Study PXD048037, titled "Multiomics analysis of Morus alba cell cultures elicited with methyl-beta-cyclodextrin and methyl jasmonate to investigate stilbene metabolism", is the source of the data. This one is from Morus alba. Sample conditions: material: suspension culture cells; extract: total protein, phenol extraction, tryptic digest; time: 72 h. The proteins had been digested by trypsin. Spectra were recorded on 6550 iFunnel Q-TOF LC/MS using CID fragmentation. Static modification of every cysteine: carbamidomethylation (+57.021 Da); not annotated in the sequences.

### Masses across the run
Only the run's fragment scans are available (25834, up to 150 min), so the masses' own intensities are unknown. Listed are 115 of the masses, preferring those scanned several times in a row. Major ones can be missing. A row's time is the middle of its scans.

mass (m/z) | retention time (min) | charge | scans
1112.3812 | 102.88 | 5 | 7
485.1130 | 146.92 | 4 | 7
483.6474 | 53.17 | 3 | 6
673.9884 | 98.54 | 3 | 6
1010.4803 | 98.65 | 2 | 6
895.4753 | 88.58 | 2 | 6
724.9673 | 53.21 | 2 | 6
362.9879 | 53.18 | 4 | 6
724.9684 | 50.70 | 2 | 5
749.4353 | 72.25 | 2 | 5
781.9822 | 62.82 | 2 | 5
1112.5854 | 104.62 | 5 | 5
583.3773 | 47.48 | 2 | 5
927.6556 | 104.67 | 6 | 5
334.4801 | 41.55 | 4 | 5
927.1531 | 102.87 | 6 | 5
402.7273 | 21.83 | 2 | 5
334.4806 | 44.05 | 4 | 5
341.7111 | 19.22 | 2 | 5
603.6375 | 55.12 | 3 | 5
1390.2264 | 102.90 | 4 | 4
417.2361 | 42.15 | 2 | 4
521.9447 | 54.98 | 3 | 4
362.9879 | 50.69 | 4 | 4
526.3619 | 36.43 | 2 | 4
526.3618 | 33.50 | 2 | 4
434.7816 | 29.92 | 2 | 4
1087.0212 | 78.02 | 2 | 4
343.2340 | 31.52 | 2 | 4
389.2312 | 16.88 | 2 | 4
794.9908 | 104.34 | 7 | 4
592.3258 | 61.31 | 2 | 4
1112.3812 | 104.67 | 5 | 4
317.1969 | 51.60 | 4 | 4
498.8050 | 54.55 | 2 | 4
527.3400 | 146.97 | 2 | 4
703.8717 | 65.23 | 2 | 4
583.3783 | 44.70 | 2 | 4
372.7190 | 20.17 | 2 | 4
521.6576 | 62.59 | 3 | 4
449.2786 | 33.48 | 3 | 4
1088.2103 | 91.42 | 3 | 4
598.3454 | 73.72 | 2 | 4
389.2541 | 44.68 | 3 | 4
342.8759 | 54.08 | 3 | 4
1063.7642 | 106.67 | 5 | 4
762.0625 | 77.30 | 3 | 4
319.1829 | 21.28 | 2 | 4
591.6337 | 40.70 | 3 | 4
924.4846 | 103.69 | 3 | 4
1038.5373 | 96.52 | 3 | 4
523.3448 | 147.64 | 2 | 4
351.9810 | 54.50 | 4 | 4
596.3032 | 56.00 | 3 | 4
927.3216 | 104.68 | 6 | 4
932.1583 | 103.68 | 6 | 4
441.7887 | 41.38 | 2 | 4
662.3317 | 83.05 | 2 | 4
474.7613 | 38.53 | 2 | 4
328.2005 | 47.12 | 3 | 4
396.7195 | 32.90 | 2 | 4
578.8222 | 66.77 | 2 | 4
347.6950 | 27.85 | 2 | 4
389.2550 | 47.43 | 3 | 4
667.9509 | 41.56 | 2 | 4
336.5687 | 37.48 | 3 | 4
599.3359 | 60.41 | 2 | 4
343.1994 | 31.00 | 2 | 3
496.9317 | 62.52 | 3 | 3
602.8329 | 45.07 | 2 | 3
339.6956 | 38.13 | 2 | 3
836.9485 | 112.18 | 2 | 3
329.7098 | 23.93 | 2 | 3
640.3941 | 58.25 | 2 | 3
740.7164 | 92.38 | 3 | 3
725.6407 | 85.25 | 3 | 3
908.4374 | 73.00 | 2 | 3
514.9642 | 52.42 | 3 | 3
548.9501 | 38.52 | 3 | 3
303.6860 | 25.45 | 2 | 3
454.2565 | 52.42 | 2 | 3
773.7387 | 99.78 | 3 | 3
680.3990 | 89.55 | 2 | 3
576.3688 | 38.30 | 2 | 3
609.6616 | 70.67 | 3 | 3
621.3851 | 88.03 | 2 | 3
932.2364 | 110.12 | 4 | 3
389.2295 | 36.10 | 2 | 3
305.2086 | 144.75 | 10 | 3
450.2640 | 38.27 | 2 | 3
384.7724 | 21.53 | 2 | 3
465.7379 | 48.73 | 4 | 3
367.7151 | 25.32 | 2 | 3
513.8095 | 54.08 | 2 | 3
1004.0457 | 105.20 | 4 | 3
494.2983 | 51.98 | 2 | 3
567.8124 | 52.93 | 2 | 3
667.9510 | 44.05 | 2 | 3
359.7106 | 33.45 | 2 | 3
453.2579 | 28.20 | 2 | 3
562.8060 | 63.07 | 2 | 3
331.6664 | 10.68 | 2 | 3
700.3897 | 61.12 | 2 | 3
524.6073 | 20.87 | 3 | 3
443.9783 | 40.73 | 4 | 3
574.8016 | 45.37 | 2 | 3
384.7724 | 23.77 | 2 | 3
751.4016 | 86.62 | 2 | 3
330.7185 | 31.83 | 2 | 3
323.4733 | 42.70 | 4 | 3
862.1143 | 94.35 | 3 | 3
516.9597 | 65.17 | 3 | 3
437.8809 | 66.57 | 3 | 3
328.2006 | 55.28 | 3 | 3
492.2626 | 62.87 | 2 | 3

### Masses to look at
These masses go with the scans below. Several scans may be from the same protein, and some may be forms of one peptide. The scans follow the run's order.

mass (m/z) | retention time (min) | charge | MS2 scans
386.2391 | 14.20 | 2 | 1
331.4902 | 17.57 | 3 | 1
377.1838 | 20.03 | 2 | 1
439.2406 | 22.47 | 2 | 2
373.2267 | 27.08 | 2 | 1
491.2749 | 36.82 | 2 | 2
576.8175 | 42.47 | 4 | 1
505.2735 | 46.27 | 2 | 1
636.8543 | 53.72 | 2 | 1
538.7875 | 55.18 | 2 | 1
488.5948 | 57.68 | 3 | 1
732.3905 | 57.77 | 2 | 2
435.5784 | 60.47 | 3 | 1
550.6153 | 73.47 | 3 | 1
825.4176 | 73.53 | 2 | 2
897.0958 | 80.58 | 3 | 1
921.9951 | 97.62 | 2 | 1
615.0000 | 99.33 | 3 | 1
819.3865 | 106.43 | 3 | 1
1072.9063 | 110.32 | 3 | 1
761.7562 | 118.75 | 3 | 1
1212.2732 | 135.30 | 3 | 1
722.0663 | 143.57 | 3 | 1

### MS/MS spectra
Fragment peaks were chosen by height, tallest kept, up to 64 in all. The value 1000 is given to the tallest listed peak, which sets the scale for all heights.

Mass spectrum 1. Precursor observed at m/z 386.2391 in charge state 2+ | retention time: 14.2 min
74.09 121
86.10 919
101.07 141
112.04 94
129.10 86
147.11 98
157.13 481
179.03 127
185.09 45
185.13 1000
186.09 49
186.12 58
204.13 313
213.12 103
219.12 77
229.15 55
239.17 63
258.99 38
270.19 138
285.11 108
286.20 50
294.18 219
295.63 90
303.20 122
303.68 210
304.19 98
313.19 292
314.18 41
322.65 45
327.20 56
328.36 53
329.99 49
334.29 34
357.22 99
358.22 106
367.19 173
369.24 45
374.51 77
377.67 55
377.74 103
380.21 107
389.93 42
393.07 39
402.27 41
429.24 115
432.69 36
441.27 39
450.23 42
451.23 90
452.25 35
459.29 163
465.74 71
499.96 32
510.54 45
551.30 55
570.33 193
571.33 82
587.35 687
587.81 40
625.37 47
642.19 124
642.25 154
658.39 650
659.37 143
Plausible peptides:
1. IAQGVVGK 99%
Identified fragments: y1 at 147.11; y2 at 204.13; y3 at 303.20; y4 at 402.27; y5 at 459.29; y6 at 587.35; y6^2 at 294.18; y7 at 658.39; b2 at 185.13; b3 at 313.19; b7 at 625.37; y1-H2O at 129.10; y2-H2O at 186.12; y6-NH3 at 570.33; b5-NH3 at 452.25; a2 at 157.13; int QG at 186.09; imm(L/I) at 86.10; imm(Q) at 101.07

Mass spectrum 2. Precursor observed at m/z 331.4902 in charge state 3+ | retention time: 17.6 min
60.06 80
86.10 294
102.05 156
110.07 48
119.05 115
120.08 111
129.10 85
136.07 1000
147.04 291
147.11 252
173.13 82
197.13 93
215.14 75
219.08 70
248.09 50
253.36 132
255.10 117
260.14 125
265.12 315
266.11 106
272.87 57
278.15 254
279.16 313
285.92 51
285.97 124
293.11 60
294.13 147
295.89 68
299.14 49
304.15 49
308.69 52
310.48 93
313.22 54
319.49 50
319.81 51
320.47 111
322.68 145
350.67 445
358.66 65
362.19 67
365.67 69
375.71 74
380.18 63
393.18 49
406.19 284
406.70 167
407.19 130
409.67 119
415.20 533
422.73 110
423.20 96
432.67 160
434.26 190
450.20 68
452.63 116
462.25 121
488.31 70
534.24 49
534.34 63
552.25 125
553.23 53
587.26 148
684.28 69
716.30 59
Plausible peptides:
1. YEIHGDMK 99%
Identified fragments: y1 at 147.11; y2 at 278.15; y3 at 393.18; y4 at 450.20; y5 at 587.26; y5^2 at 294.13; y6^2 at 350.67; y7^2 at 415.20; b2 at 293.11; b3 at 406.19; y1-H2O at 129.10; y2-H2O at 260.14; a2 at 265.12; imm(L/I) at 86.10; imm(E) at 102.05; imm(Y) at 136.07

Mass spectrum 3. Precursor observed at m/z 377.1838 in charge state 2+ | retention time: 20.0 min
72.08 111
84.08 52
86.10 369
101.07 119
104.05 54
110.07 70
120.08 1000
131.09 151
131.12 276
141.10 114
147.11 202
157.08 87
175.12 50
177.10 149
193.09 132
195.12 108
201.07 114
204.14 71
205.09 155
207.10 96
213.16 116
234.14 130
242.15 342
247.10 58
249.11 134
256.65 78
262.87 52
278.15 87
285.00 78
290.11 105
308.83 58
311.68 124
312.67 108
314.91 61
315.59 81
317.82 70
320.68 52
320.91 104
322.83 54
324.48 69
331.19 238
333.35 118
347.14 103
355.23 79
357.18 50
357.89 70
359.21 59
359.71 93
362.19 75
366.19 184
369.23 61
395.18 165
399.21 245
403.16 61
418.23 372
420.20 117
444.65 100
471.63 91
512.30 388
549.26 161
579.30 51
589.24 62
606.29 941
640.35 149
Plausible peptides:
1. FGMSPSK 95%
Identified fragments: y1 at 147.11; y2 at 234.14; y3 at 331.19; y4 at 418.23; y5 at 549.26; y6 at 606.29; b2 at 205.09; b6-H2O at 589.24; a2 at 177.10; imm(K-NH3) at 84.08; imm(M) at 104.05; imm(F) at 120.08

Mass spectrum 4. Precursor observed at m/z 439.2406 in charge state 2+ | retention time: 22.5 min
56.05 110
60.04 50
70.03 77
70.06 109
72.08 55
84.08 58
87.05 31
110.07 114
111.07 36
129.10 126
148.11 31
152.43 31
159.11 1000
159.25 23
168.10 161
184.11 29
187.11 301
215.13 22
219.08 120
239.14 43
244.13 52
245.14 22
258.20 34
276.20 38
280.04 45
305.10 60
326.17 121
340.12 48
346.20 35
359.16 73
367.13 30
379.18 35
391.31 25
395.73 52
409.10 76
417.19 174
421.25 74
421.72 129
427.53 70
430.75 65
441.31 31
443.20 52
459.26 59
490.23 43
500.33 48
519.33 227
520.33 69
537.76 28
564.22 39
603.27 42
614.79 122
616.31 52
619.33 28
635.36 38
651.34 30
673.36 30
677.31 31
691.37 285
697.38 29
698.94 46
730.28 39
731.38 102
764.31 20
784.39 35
Plausible peptides:
1. SVGDPFKK 90%
Identified fragments: y4 at 519.33; y6 at 691.37; y6^2 at 346.20; y7^2 at 395.73; b2 at 187.11; b3 at 244.13; b4 at 359.16; b6 at 603.27; b7 at 731.38; y6-H2O at 673.36; a1 at 60.04; a2 at 159.11; imm(P) at 70.06; imm(V) at 72.08

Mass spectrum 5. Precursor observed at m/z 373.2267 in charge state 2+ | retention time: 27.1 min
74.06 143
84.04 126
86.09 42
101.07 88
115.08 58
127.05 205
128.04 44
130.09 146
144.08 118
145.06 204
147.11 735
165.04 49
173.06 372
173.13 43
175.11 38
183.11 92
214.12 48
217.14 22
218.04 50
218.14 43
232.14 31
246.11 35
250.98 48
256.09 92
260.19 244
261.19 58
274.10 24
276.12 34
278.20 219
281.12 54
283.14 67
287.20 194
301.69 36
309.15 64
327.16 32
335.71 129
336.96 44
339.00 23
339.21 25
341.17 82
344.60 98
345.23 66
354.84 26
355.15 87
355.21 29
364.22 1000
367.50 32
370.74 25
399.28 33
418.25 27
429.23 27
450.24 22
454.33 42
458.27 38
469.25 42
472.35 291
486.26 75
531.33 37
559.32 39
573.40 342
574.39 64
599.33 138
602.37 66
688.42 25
Plausible peptides:
1. GDTVLIK 80%
Identified fragments: y1 at 147.11; y2 at 260.19; y4 at 472.35; y5 at 573.40; y5^2 at 287.20; y6 at 688.42; b2 at 173.06; b3 at 274.10; b5 at 486.26; b6 at 599.33; y1-NH3 at 130.09; y5-H2O^2 at 278.20; y6-H2O^2 at 335.71; b3-H2O at 256.09; b4-H2O at 355.15; a2 at 145.06; a3 at 246.11; precursor-H2O^2 at 364.22; imm(T) at 74.06; imm(L/I) at 86.09

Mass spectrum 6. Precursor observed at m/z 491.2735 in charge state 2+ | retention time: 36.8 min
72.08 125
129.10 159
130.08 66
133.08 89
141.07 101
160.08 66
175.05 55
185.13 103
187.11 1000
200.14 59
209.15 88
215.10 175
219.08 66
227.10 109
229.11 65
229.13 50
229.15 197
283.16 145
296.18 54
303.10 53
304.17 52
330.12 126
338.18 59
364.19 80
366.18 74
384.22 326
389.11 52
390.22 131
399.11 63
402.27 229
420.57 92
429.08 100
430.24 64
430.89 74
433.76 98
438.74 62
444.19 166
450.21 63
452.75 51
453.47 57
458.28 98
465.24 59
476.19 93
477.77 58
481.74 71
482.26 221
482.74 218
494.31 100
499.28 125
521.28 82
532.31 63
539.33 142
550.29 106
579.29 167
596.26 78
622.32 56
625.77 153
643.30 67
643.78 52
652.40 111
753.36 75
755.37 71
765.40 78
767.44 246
Plausible peptides:
1. DVDLHALAK 99%
Identified fragments: y4 at 402.27; y5 at 539.33; y6 at 652.40; y7 at 767.44; y7^2 at 384.22; y8^2 at 433.76; b2 at 215.10; y1-H2O at 129.10; y1-NH3 at 130.08; y2-H2O at 200.14; a2 at 187.11; precursor-H2O^2 at 482.26; int DLH at 366.18; int VDLH at 465.24; imm(V) at 72.08

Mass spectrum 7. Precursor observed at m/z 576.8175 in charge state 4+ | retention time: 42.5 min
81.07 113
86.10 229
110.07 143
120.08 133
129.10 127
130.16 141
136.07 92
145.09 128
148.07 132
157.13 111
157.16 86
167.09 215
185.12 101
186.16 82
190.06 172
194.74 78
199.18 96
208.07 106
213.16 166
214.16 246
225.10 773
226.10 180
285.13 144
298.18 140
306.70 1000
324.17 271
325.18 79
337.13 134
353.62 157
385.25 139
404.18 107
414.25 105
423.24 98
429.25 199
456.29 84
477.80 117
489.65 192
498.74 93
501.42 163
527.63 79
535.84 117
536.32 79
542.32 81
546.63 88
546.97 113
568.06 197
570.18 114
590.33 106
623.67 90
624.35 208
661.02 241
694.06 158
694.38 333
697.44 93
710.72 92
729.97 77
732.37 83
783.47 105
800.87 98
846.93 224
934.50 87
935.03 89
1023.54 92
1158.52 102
Plausible peptides:
1. SHVIVMGATNRPNSIDPALRR 90%
Identified fragments: y5^2 at 306.70; y14^3 at 527.63; y15^3 at 546.63; y17^2 at 934.50; y18^3 at 661.02; y19^3 at 694.06; b2 at 225.10; b3 at 324.17; b5 at 536.32; b16^2 at 846.93; b20^3 at 710.72; y5-NH3^2 at 298.18; b6-H2O^2 at 325.18; imm(L/I) at 86.10; imm(H) at 110.07; y15^3 13C at 546.97

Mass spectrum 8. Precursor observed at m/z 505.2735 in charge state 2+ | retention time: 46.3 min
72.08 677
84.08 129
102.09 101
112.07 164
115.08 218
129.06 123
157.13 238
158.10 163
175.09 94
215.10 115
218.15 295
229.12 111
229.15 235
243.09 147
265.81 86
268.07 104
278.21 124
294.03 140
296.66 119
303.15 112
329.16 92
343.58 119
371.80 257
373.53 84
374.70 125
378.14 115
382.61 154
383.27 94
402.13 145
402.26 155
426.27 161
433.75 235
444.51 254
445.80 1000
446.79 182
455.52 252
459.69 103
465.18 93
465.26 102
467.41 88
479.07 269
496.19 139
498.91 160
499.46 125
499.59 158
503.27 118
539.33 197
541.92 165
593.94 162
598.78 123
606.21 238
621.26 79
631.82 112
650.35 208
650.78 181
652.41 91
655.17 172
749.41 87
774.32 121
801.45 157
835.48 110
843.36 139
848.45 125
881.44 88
Plausible peptides:
1. [+27.9949]-DVDLHALAK 45%
Identified fragments: y2 at 218.15; y4 at 402.26; y5 at 539.33; y6 at 652.41; y8^2 at 433.75; b2 at 243.09; y7-H2O at 749.41; a2 at 215.10; imm(V) at 72.08

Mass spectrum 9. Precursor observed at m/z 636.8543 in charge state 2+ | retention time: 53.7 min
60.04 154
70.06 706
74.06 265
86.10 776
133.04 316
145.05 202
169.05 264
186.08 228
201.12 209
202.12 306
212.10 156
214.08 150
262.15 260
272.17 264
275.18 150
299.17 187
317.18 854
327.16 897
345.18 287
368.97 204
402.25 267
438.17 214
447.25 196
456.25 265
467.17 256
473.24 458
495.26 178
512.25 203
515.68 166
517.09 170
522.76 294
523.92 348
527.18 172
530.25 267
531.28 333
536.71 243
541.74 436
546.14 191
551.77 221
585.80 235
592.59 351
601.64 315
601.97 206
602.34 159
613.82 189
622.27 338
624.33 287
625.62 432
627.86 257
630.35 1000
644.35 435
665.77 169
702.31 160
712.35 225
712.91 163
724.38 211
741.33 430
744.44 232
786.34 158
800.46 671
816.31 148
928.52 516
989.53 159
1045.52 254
Plausible peptides:
1. GSSLQGIVEQVR 90%
Identified fragments: y3 at 402.25; y4 at 531.28; y5 at 630.35; y7 at 800.46; y8 at 928.52; b4 at 345.18; b5 at 473.24; b6 at 530.25; y8-NH3^2 at 456.25; b3-H2O at 214.08; b4-H2O at 327.16; b6-H2O at 512.25; a4 at 317.18; imm(S) at 60.04; imm(L/I) at 86.10

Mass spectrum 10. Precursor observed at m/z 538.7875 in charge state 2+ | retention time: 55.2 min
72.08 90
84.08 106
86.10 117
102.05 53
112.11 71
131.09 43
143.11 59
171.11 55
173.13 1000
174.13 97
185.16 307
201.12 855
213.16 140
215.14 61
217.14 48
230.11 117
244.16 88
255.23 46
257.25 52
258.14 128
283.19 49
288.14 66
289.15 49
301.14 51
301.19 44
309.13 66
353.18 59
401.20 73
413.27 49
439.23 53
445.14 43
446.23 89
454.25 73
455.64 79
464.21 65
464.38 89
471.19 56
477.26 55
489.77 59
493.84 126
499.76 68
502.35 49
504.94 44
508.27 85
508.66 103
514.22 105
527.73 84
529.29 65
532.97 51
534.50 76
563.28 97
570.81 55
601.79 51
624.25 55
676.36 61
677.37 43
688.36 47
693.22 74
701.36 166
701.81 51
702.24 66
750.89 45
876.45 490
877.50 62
Plausible peptides:
1. TVAELMDIGK 90%
Identified fragments: y5 at 563.28; y6 at 676.36; y8 at 876.45; b2 at 201.12; b4 at 401.20; a2 at 173.13; int VA at 171.11; imm(V) at 72.08; imm(K-NH3) at 84.08; imm(L/I) at 86.10; imm(E) at 102.05

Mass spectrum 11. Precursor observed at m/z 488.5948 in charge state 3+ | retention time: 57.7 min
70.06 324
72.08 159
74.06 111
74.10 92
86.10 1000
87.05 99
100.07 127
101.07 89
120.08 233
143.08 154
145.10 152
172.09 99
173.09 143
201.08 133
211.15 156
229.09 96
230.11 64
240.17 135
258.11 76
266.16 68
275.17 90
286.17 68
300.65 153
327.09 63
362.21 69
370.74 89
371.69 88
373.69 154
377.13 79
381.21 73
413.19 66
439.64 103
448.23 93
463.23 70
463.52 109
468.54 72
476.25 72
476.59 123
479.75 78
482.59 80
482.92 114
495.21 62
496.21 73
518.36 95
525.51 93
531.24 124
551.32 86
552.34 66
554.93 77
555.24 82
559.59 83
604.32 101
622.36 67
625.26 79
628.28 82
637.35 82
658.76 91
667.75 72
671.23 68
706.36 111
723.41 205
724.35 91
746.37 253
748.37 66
Plausible peptides:
1. TAEQTPLTALYAGK 98%
Identified fragments: y1^2 at 74.06; y3 at 275.17; y5 at 551.32; y6 at 622.36; y7 at 723.41; y7^2 at 362.21; b2 at 173.09; b5 at 531.24; y12-H2O^2 at 637.35; b7-NH3 at 724.35; a2 at 145.10; precursor-H2O^3 at 482.59; precursor-NH3^3 at 482.92; imm(P) at 70.06; imm(L/I) at 86.10

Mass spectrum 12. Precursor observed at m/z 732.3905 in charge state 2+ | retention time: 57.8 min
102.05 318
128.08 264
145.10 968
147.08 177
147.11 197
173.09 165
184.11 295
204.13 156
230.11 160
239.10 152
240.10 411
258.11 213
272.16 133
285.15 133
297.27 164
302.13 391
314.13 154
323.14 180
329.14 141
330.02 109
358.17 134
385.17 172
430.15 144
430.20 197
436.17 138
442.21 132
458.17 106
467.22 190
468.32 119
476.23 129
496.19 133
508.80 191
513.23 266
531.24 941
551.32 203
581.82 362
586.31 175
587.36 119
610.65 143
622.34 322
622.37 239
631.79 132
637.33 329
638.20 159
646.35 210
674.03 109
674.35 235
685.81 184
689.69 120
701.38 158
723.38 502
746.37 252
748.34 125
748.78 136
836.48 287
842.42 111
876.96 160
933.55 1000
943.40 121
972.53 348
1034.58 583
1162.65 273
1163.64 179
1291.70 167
Same neutral mass as scan 11, at another charge and at about the same time. Shared peaks include that scan's b2, b5, y5 and y6.
Plausible peptides:
1. TAEQTPLTALYAGK 99%
Identified fragments: y1 at 147.11; y2 at 204.13; y5 at 551.32; y6 at 622.37; y8 at 836.48; y9 at 933.55; y10 at 1034.58; y11 at 1162.65; y11^2 at 581.82; y12 at 1291.70; y12^2 at 646.35; b2 at 173.09; b3 at 302.13; b4 at 430.20; b5 at 531.24; b8 at 842.42; y10-H2O^2 at 508.80; y12-H2O^2 at 637.33; b5-H2O at 513.23; a2 at 145.10; precursor-H2O^2 at 723.38; int QT at 230.11; int EQ-H2O at 240.10; int EQ at 258.11; int AEQ at 329.14; imm(E) at 102.05

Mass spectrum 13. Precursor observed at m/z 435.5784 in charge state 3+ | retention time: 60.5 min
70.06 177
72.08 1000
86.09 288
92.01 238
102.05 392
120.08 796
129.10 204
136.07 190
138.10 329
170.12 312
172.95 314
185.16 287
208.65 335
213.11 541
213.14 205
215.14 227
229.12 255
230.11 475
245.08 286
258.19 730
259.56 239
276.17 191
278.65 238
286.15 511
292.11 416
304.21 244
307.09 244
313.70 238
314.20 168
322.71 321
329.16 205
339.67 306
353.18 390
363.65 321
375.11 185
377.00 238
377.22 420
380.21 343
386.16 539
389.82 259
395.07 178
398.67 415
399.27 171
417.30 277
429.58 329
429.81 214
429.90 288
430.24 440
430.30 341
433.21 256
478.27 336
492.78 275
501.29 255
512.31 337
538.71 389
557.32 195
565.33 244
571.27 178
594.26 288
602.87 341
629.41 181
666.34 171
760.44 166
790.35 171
Plausible peptides:
1. [+27.9949]-FKEIDEVIKR 75%
Identified fragments: y4^2 at 258.19; y5^2 at 322.71; y6^2 at 380.21; y8^2 at 501.29; y9^2 at 565.33; b3 at 433.21; b6 at 790.35; y3-NH3 at 399.27; y5-H2O^2 at 313.70; y5-NH3^2 at 314.20; y8-NH3^2 at 492.78; b2-H2O at 286.15; a2 at 276.17; precursor-H2O^3 at 429.58; precursor-NH3^3 at 429.90; imm(V) at 72.08; imm(L/I) at 86.09; imm(F) at 120.08; precursor-NH3^3 13C at 430.24

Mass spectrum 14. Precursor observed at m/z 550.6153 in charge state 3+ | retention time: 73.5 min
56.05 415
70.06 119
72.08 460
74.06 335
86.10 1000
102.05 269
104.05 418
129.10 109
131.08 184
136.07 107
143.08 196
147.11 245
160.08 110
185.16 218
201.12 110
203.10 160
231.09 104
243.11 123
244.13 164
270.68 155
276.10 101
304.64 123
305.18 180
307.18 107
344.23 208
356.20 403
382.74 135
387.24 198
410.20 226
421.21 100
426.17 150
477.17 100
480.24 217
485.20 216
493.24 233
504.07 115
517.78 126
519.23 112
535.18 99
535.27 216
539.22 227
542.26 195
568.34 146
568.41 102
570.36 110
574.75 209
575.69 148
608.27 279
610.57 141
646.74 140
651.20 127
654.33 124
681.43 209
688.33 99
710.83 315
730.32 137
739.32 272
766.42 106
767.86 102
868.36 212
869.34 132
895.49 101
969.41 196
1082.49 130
Plausible peptides:
1. VLNQLLTEMDGMSAK 99%
Identified fragments: y1 at 147.11; y3 at 305.18; y5 at 493.24; y6 at 608.27; y6^2 at 304.64; y7 at 739.32; y8 at 868.36; y9 at 969.41; y9^2 at 485.20; y10 at 1082.49; b5 at 568.34; b6 at 681.43; y1-H2O at 129.10; y2-NH3 at 201.12; y8-NH3^2 at 426.17; y13-NH3^2 at 710.83; a2 at 185.16; int NQ at 243.11; int GMS at 276.10; int LNQ at 356.20; int TEMD at 477.17; imm(V) at 72.08; imm(L/I) at 86.10; imm(M) at 104.05

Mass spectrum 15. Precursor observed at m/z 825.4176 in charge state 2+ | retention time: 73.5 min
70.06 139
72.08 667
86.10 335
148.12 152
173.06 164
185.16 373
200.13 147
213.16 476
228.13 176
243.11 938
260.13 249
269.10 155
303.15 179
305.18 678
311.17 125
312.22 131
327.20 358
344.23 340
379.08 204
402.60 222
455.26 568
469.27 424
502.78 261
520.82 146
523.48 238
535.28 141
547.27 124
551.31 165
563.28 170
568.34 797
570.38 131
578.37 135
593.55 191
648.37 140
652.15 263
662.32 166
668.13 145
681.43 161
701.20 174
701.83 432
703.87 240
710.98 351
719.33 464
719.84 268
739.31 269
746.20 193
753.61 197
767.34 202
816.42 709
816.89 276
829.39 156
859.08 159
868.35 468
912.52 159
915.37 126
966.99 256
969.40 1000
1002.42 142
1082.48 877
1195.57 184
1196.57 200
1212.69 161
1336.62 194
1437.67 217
The same neutral mass as scan 14, in a different charge state and at about the same time. Shared peaks include scan 14's b5, b6, y3, y7, y8, y9 and y10.
Plausible peptides:
1. VLNQLLTEMDGMSAK 99%
Identified fragments: y3 at 305.18; y7 at 739.31; y8 at 868.35; y9 at 969.40; y10 at 1082.48; y11 at 1195.57; y12^2 at 662.32; y13 at 1437.67; y13^2 at 719.33; b2 at 213.16; b3 at 327.20; b4 at 455.26; b5 at 568.34; b6 at 681.43; b5-NH3 at 551.31; precursor-H2O^2 at 816.42; precursor-NH3^2 at 816.89; int DG at 173.06; int LN at 228.13; int NQ at 243.11; imm(V) at 72.08; imm(L/I) at 86.10; y11 13C at 1196.57

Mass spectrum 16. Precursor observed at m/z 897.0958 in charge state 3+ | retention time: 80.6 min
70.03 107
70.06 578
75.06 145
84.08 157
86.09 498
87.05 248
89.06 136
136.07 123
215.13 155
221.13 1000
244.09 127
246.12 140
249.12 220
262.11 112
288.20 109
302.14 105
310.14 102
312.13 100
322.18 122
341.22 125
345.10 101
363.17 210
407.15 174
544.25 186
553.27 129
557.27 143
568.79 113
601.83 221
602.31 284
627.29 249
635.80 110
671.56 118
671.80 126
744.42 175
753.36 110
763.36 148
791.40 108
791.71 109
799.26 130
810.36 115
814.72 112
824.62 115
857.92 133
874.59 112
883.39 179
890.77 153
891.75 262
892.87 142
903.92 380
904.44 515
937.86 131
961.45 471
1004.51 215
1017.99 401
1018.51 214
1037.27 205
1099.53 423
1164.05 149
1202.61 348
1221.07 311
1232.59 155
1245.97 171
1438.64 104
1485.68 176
Plausible peptides:
1. TFNEYLDPIASSHFTTEGEVEFR 90%
Identified fragments: y2 at 322.18; y12 at 1438.64; y13^2 at 763.36; y16^2 at 903.92; y17^2 at 961.45; y18^2 at 1017.99; y19^2 at 1099.53; y20^2 at 1164.05; y21^2 at 1221.07; b2 at 249.12; b3 at 363.17; b7 at 883.39; a2 at 221.13; int SSH at 312.13; int NEY at 407.15; imm(P) at 70.06; imm(L/I) at 86.09; imm(N) at 87.05; imm(Y) at 136.07

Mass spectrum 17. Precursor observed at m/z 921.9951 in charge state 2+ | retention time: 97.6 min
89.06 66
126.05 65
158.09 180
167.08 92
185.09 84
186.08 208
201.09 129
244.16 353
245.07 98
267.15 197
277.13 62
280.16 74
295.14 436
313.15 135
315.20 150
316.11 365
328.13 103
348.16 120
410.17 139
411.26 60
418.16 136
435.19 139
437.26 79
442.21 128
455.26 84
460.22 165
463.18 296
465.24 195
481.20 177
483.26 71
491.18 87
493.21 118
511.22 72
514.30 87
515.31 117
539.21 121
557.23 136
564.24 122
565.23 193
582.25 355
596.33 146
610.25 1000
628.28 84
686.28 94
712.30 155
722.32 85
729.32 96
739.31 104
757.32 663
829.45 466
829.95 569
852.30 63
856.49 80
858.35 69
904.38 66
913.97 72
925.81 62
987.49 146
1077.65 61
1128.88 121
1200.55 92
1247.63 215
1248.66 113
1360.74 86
Plausible peptides:
1. NAPSIIFIDELDSIAPK 45%
2. NAPSIIFIDEIDSIAPK 45%
Identified fragments for the leading candidate: y2 at 244.16; y3 at 315.20; y5 at 515.31; y9 at 987.49; y11 at 1247.63; y12 at 1360.74; y15^2 at 829.45; b2 at 186.08; b5 at 483.26; b6 at 596.33; b8 at 856.49; y4-NH3 at 411.26; b5-H2O at 465.24; a2 at 158.09; a5 at 455.26; y15^2 13C at 829.95

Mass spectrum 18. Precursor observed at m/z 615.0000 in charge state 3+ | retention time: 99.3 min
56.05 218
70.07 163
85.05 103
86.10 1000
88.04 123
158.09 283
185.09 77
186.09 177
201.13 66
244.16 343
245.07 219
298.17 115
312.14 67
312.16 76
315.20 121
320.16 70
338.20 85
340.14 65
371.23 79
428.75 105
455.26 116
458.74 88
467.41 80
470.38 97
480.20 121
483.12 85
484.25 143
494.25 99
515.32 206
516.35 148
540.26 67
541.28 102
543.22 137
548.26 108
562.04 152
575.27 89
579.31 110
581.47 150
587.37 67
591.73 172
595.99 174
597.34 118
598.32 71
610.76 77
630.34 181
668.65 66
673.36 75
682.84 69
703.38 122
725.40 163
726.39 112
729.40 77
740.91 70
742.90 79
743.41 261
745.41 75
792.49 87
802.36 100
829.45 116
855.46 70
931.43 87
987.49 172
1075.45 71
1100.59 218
Plausible peptides:
1. NAPSIIFIDELDSIAPK 45%
2. NAPSIIFIDEIDSIAPK 45%
Identified fragments for the leading candidate: y2 at 244.16; y3 at 315.20; y5 at 515.32; y6 at 630.34; y9 at 987.49; y9^2 at 494.25; y10 at 1100.59; y15^2 at 829.45; b2 at 186.09; b7 at 743.41; y3-NH3 at 298.17; y8-NH3 at 855.46; b6-NH3 at 579.31; b7-H2O at 725.40; b7-NH3 at 726.39; a2 at 158.09; int PS at 185.09; int DE at 245.07; imm(P) at 70.07; imm(L/I) at 86.10; imm(D) at 88.04

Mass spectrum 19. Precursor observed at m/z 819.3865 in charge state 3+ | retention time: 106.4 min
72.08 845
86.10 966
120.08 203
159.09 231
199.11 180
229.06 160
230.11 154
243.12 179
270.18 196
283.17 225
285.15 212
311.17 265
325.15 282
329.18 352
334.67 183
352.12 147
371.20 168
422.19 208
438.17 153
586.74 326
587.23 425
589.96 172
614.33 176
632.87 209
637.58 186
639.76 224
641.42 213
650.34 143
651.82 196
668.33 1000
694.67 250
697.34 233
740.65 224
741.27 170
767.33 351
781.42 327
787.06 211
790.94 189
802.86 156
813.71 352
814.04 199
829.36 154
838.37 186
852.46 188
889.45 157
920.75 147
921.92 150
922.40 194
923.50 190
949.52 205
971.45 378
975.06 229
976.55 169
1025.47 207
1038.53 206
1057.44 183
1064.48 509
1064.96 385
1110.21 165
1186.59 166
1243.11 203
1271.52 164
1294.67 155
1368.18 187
Plausible peptides:
1. AGTVWVNCFDVFDAAIPFGGYK with a sodium ion in place of a proton (+21.982 Da) (unlocalised) 40%
Identified fragments: y6 at 668.33; y6^2 at 334.67; y7 at 781.42; y8 at 852.46; y9 at 923.50; y10 at 1038.53; y16^2 at 921.92; y17^2 at 971.45; y18^2 at 1064.48; b3 at 230.11; b4 at 329.18; b6 at 614.33; b4-H2O at 311.17; precursor-NH3^3 at 813.71; imm(V) at 72.08; imm(L/I) at 86.10; imm(F) at 120.08; imm(W) at 159.09

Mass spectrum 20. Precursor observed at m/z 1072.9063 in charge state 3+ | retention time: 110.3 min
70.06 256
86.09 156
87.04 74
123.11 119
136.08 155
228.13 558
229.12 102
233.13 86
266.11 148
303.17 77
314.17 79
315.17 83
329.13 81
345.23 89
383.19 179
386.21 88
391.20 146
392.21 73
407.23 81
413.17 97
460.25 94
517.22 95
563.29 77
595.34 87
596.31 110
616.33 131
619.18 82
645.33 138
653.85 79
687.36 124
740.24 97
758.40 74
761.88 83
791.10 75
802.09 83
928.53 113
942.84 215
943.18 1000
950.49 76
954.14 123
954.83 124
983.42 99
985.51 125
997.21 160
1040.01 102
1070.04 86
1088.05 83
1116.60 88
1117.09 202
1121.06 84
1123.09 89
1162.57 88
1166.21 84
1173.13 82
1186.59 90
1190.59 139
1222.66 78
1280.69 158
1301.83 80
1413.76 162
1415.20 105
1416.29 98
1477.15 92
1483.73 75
Plausible peptides: unassigned

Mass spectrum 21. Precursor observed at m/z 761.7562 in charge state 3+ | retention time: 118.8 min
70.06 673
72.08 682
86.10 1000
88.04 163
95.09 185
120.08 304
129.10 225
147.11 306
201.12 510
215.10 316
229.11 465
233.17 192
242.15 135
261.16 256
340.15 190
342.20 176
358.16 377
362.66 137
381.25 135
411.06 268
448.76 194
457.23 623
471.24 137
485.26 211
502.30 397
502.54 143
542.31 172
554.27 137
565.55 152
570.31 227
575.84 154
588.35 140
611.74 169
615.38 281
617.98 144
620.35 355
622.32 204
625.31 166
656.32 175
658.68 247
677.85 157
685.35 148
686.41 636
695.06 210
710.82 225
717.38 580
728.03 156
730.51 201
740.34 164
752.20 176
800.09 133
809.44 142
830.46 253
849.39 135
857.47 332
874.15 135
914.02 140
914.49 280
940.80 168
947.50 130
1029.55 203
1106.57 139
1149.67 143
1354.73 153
Plausible peptides:
1. DLEVLFLVDPIDEVAIQNLK 99%
Identified fragments: y1 at 147.11; y4 at 502.30; y5 at 615.38; y6 at 686.41; y9 at 1029.55; y11^2 at 620.35; y12 at 1354.73; y12^2 at 677.85; y15^2 at 857.47; y16^2 at 914.02; b2 at 229.11; b3 at 358.16; b4 at 457.23; b5 at 570.31; b6 at 717.38; b7 at 830.46; y1-H2O at 129.10; y4-NH3 at 485.26; y8-H2O^2 at 448.76; b3-H2O at 340.15; a1 at 88.04; a2 at 201.12; a5 at 542.31; int VD at 215.10; int IQ at 242.15; int PIDEVA at 625.31; imm(P) at 70.06; imm(V) at 72.08; imm(L/I) at 86.10; imm(F) at 120.08

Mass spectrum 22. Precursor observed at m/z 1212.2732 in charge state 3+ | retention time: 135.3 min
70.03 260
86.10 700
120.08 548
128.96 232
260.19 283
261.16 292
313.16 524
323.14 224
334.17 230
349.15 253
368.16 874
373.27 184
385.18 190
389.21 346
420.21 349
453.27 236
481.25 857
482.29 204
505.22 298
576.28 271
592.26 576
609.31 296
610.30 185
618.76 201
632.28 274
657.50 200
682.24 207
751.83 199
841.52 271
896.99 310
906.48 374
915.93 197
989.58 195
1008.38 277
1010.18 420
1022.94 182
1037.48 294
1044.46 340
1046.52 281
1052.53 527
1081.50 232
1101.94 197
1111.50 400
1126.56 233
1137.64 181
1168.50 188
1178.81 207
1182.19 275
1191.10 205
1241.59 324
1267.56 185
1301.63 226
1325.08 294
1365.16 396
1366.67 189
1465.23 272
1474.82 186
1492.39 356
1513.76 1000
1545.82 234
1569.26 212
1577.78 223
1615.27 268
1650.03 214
Plausible peptides:
1. GYFIQPTVFSNVQDDMLIAQDEIFGPVQSILK with a sodium ion in place of a proton (+21.982 Da); the site is not settled 40%
Identified fragments: y2 at 260.19; y8 at 841.52; y21^2 at 1191.10; y24^2 at 1365.16; y26^2 at 1465.23; y27^2 at 1513.76; y28^2 at 1577.78; b3 at 368.16; b4 at 481.25; b5 at 609.31; b8 at 906.48; y28-NH3^2 at 1569.26; int VFS at 334.17; int DEIF at 505.22; imm(L/I) at 86.10; imm(F) at 120.08

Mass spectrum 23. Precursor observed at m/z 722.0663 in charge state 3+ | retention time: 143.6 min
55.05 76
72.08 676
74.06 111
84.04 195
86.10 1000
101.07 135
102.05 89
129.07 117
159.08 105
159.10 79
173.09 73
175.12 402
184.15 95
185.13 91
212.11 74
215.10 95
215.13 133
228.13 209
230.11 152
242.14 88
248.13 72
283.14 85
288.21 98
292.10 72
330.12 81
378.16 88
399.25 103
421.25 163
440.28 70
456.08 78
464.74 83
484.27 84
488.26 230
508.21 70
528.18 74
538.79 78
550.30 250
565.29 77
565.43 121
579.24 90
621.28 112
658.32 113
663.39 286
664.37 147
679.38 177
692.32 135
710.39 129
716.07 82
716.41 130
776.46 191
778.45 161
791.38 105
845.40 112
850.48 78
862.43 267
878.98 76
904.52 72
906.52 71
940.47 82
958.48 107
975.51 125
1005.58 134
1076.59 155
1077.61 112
Plausible peptides:
1. LNYTEAVALIATQILEFVR 90%
Identified fragments: y1 at 175.12; y3 at 421.25; y4 at 550.30; y5 at 663.39; y6 at 776.46; y7 at 904.52; y8 at 1005.58; y9 at 1076.59; b2 at 228.13; b5 at 621.28; b6 at 692.32; b7 at 791.38; b8 at 862.43; b9 at 975.51; y16-NH3^2 at 878.98; b8-NH3 at 845.40; b9-NH3 at 958.48; precursor-H2O^3 at 716.07; precursor-NH3^3 at 716.41; int AT at 173.09; int AL at 185.13; int TQ at 230.11; int QILE at 484.27; imm(V) at 72.08; imm(T) at 74.06; imm(E-H2O) at 84.04; imm(L/I) at 86.10; imm(Q) at 101.07; imm(E) at 102.05

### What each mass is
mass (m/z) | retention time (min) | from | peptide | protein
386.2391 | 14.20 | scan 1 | IAQGVVGK | Inosine-5'-monophosphate dehydrogenase (W9RD41)
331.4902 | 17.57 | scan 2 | YEIHGDMK | Isocitrate dehydrogenase [NAD] regulatory subunit 1 (W9S8T8)
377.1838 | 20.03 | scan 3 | FGMSPSK | Cell division cycle protein 48-like protein (W9RWY6)
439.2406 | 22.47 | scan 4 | SVGDPFKK | aldehyde dehydrogenase (NAD(+)) (W9RMT5)
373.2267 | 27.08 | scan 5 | GDTVLIK (uncertain) | a variant or close relative of Cell division cycle protein 48-like protein (W9RWY6), if the peptide is right
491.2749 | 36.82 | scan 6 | DVDLHALAK | Cell division cycle protein 48-like protein (W9RWY6)
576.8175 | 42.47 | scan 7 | SHVIVMGATNRPNSIDPALRR | a variant or close relative of Cell division cycle protein 48-like protein (W9RWY6)
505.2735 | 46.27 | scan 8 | [+27.9949]-DVDLHALAK (only a guess) | Cell division cycle protein 48-like protein (W9RWY6), if the peptide is right
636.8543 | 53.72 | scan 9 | GSSLQGIVEQVR | Ribonuclease (W9RKR0)
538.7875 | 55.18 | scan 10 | TVAELMDIGK | a variant or close relative of ure
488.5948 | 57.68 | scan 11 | TAEQTPLTALYAGK | aldehyde dehydrogenase (NAD(+)) (W9RMT5)
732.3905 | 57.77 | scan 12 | TAEQTPLTALYAGK | aldehyde dehydrogenase (NAD(+)) (W9RMT5)
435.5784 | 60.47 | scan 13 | [+27.9949]-FKEIDEVIKR (uncertain) | aldehyde dehydrogenase (NAD(+)) (W9RMT5), if the peptide is right
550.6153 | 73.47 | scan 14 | VLNQLLTEMDGMSAK | Cell division cycle protein 48-like protein (W9RWY6)
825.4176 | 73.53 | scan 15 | VLNQLLTEMDGMSAK | Cell division cycle protein 48-like protein (W9RWY6)
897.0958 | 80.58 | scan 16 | TFNEYLDPIASSHFTTEGEVEFR | Heat shock protein 90 (W9SBQ7)
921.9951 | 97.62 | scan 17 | NAPSIIFIDELDSIAPK (I or L uncertain) | Cell division cycle protein 48-like protein (W9RWY6)
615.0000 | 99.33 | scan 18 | NAPSIIFIDELDSIAPK (I or L uncertain) | Cell division cycle protein 48-like protein (W9RWY6)
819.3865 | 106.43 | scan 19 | AGTVWVNCFDVFDAAIPFGGYK with a sodium ion in place of a proton (+21.982 Da); the site is not settled (only a guess) | aldehyde dehydrogenase (NAD(+)) (W9RMT5), if the peptide is right
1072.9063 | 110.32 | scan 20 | unknown | -
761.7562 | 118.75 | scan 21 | DLEVLFLVDPIDEVAIQNLK | Heat shock protein 90 (W9SBQ7)
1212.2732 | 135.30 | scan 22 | GYFIQPTVFSNVQDDMLIAQDEIFGPVQSILK, carrying a sodium ion in place of a proton (+21.982 Da) at an undetermined site (only a guess) | aldehyde dehydrogenase (NAD(+)) (W9RMT5), if the peptide is right
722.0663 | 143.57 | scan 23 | LNYTEAVALIATQILEFVR | ure

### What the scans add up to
- Scans 3, 6, 7, 14, 15, 17 and 18: 5 peptides of Cell division cycle protein 48-like protein (L484_024355, W9RWY6, Morus notabilis) or of its close relatives. Scans 5 and 8 may belong here too.
- Scans 4, 11 and 12: 2 peptides of aldehyde dehydrogenase (NAD(+)) (L484_014994, W9RMT5, Morus notabilis). These scans cover residues 238-251 and 375-382 of its 546 residues. Scans 13, 19 and 22 may belong here too.
- Scans 10 and 23: 2 peptides of Urease (ure, B9A9C8, Morus alba) or of its close relatives.
- Scans 16 and 21: 2 peptides of Heat shock protein 90 (L484_020019, W9SBQ7, Morus notabilis). These scans cover residues 376-398 and 579-598 of its 795 residues.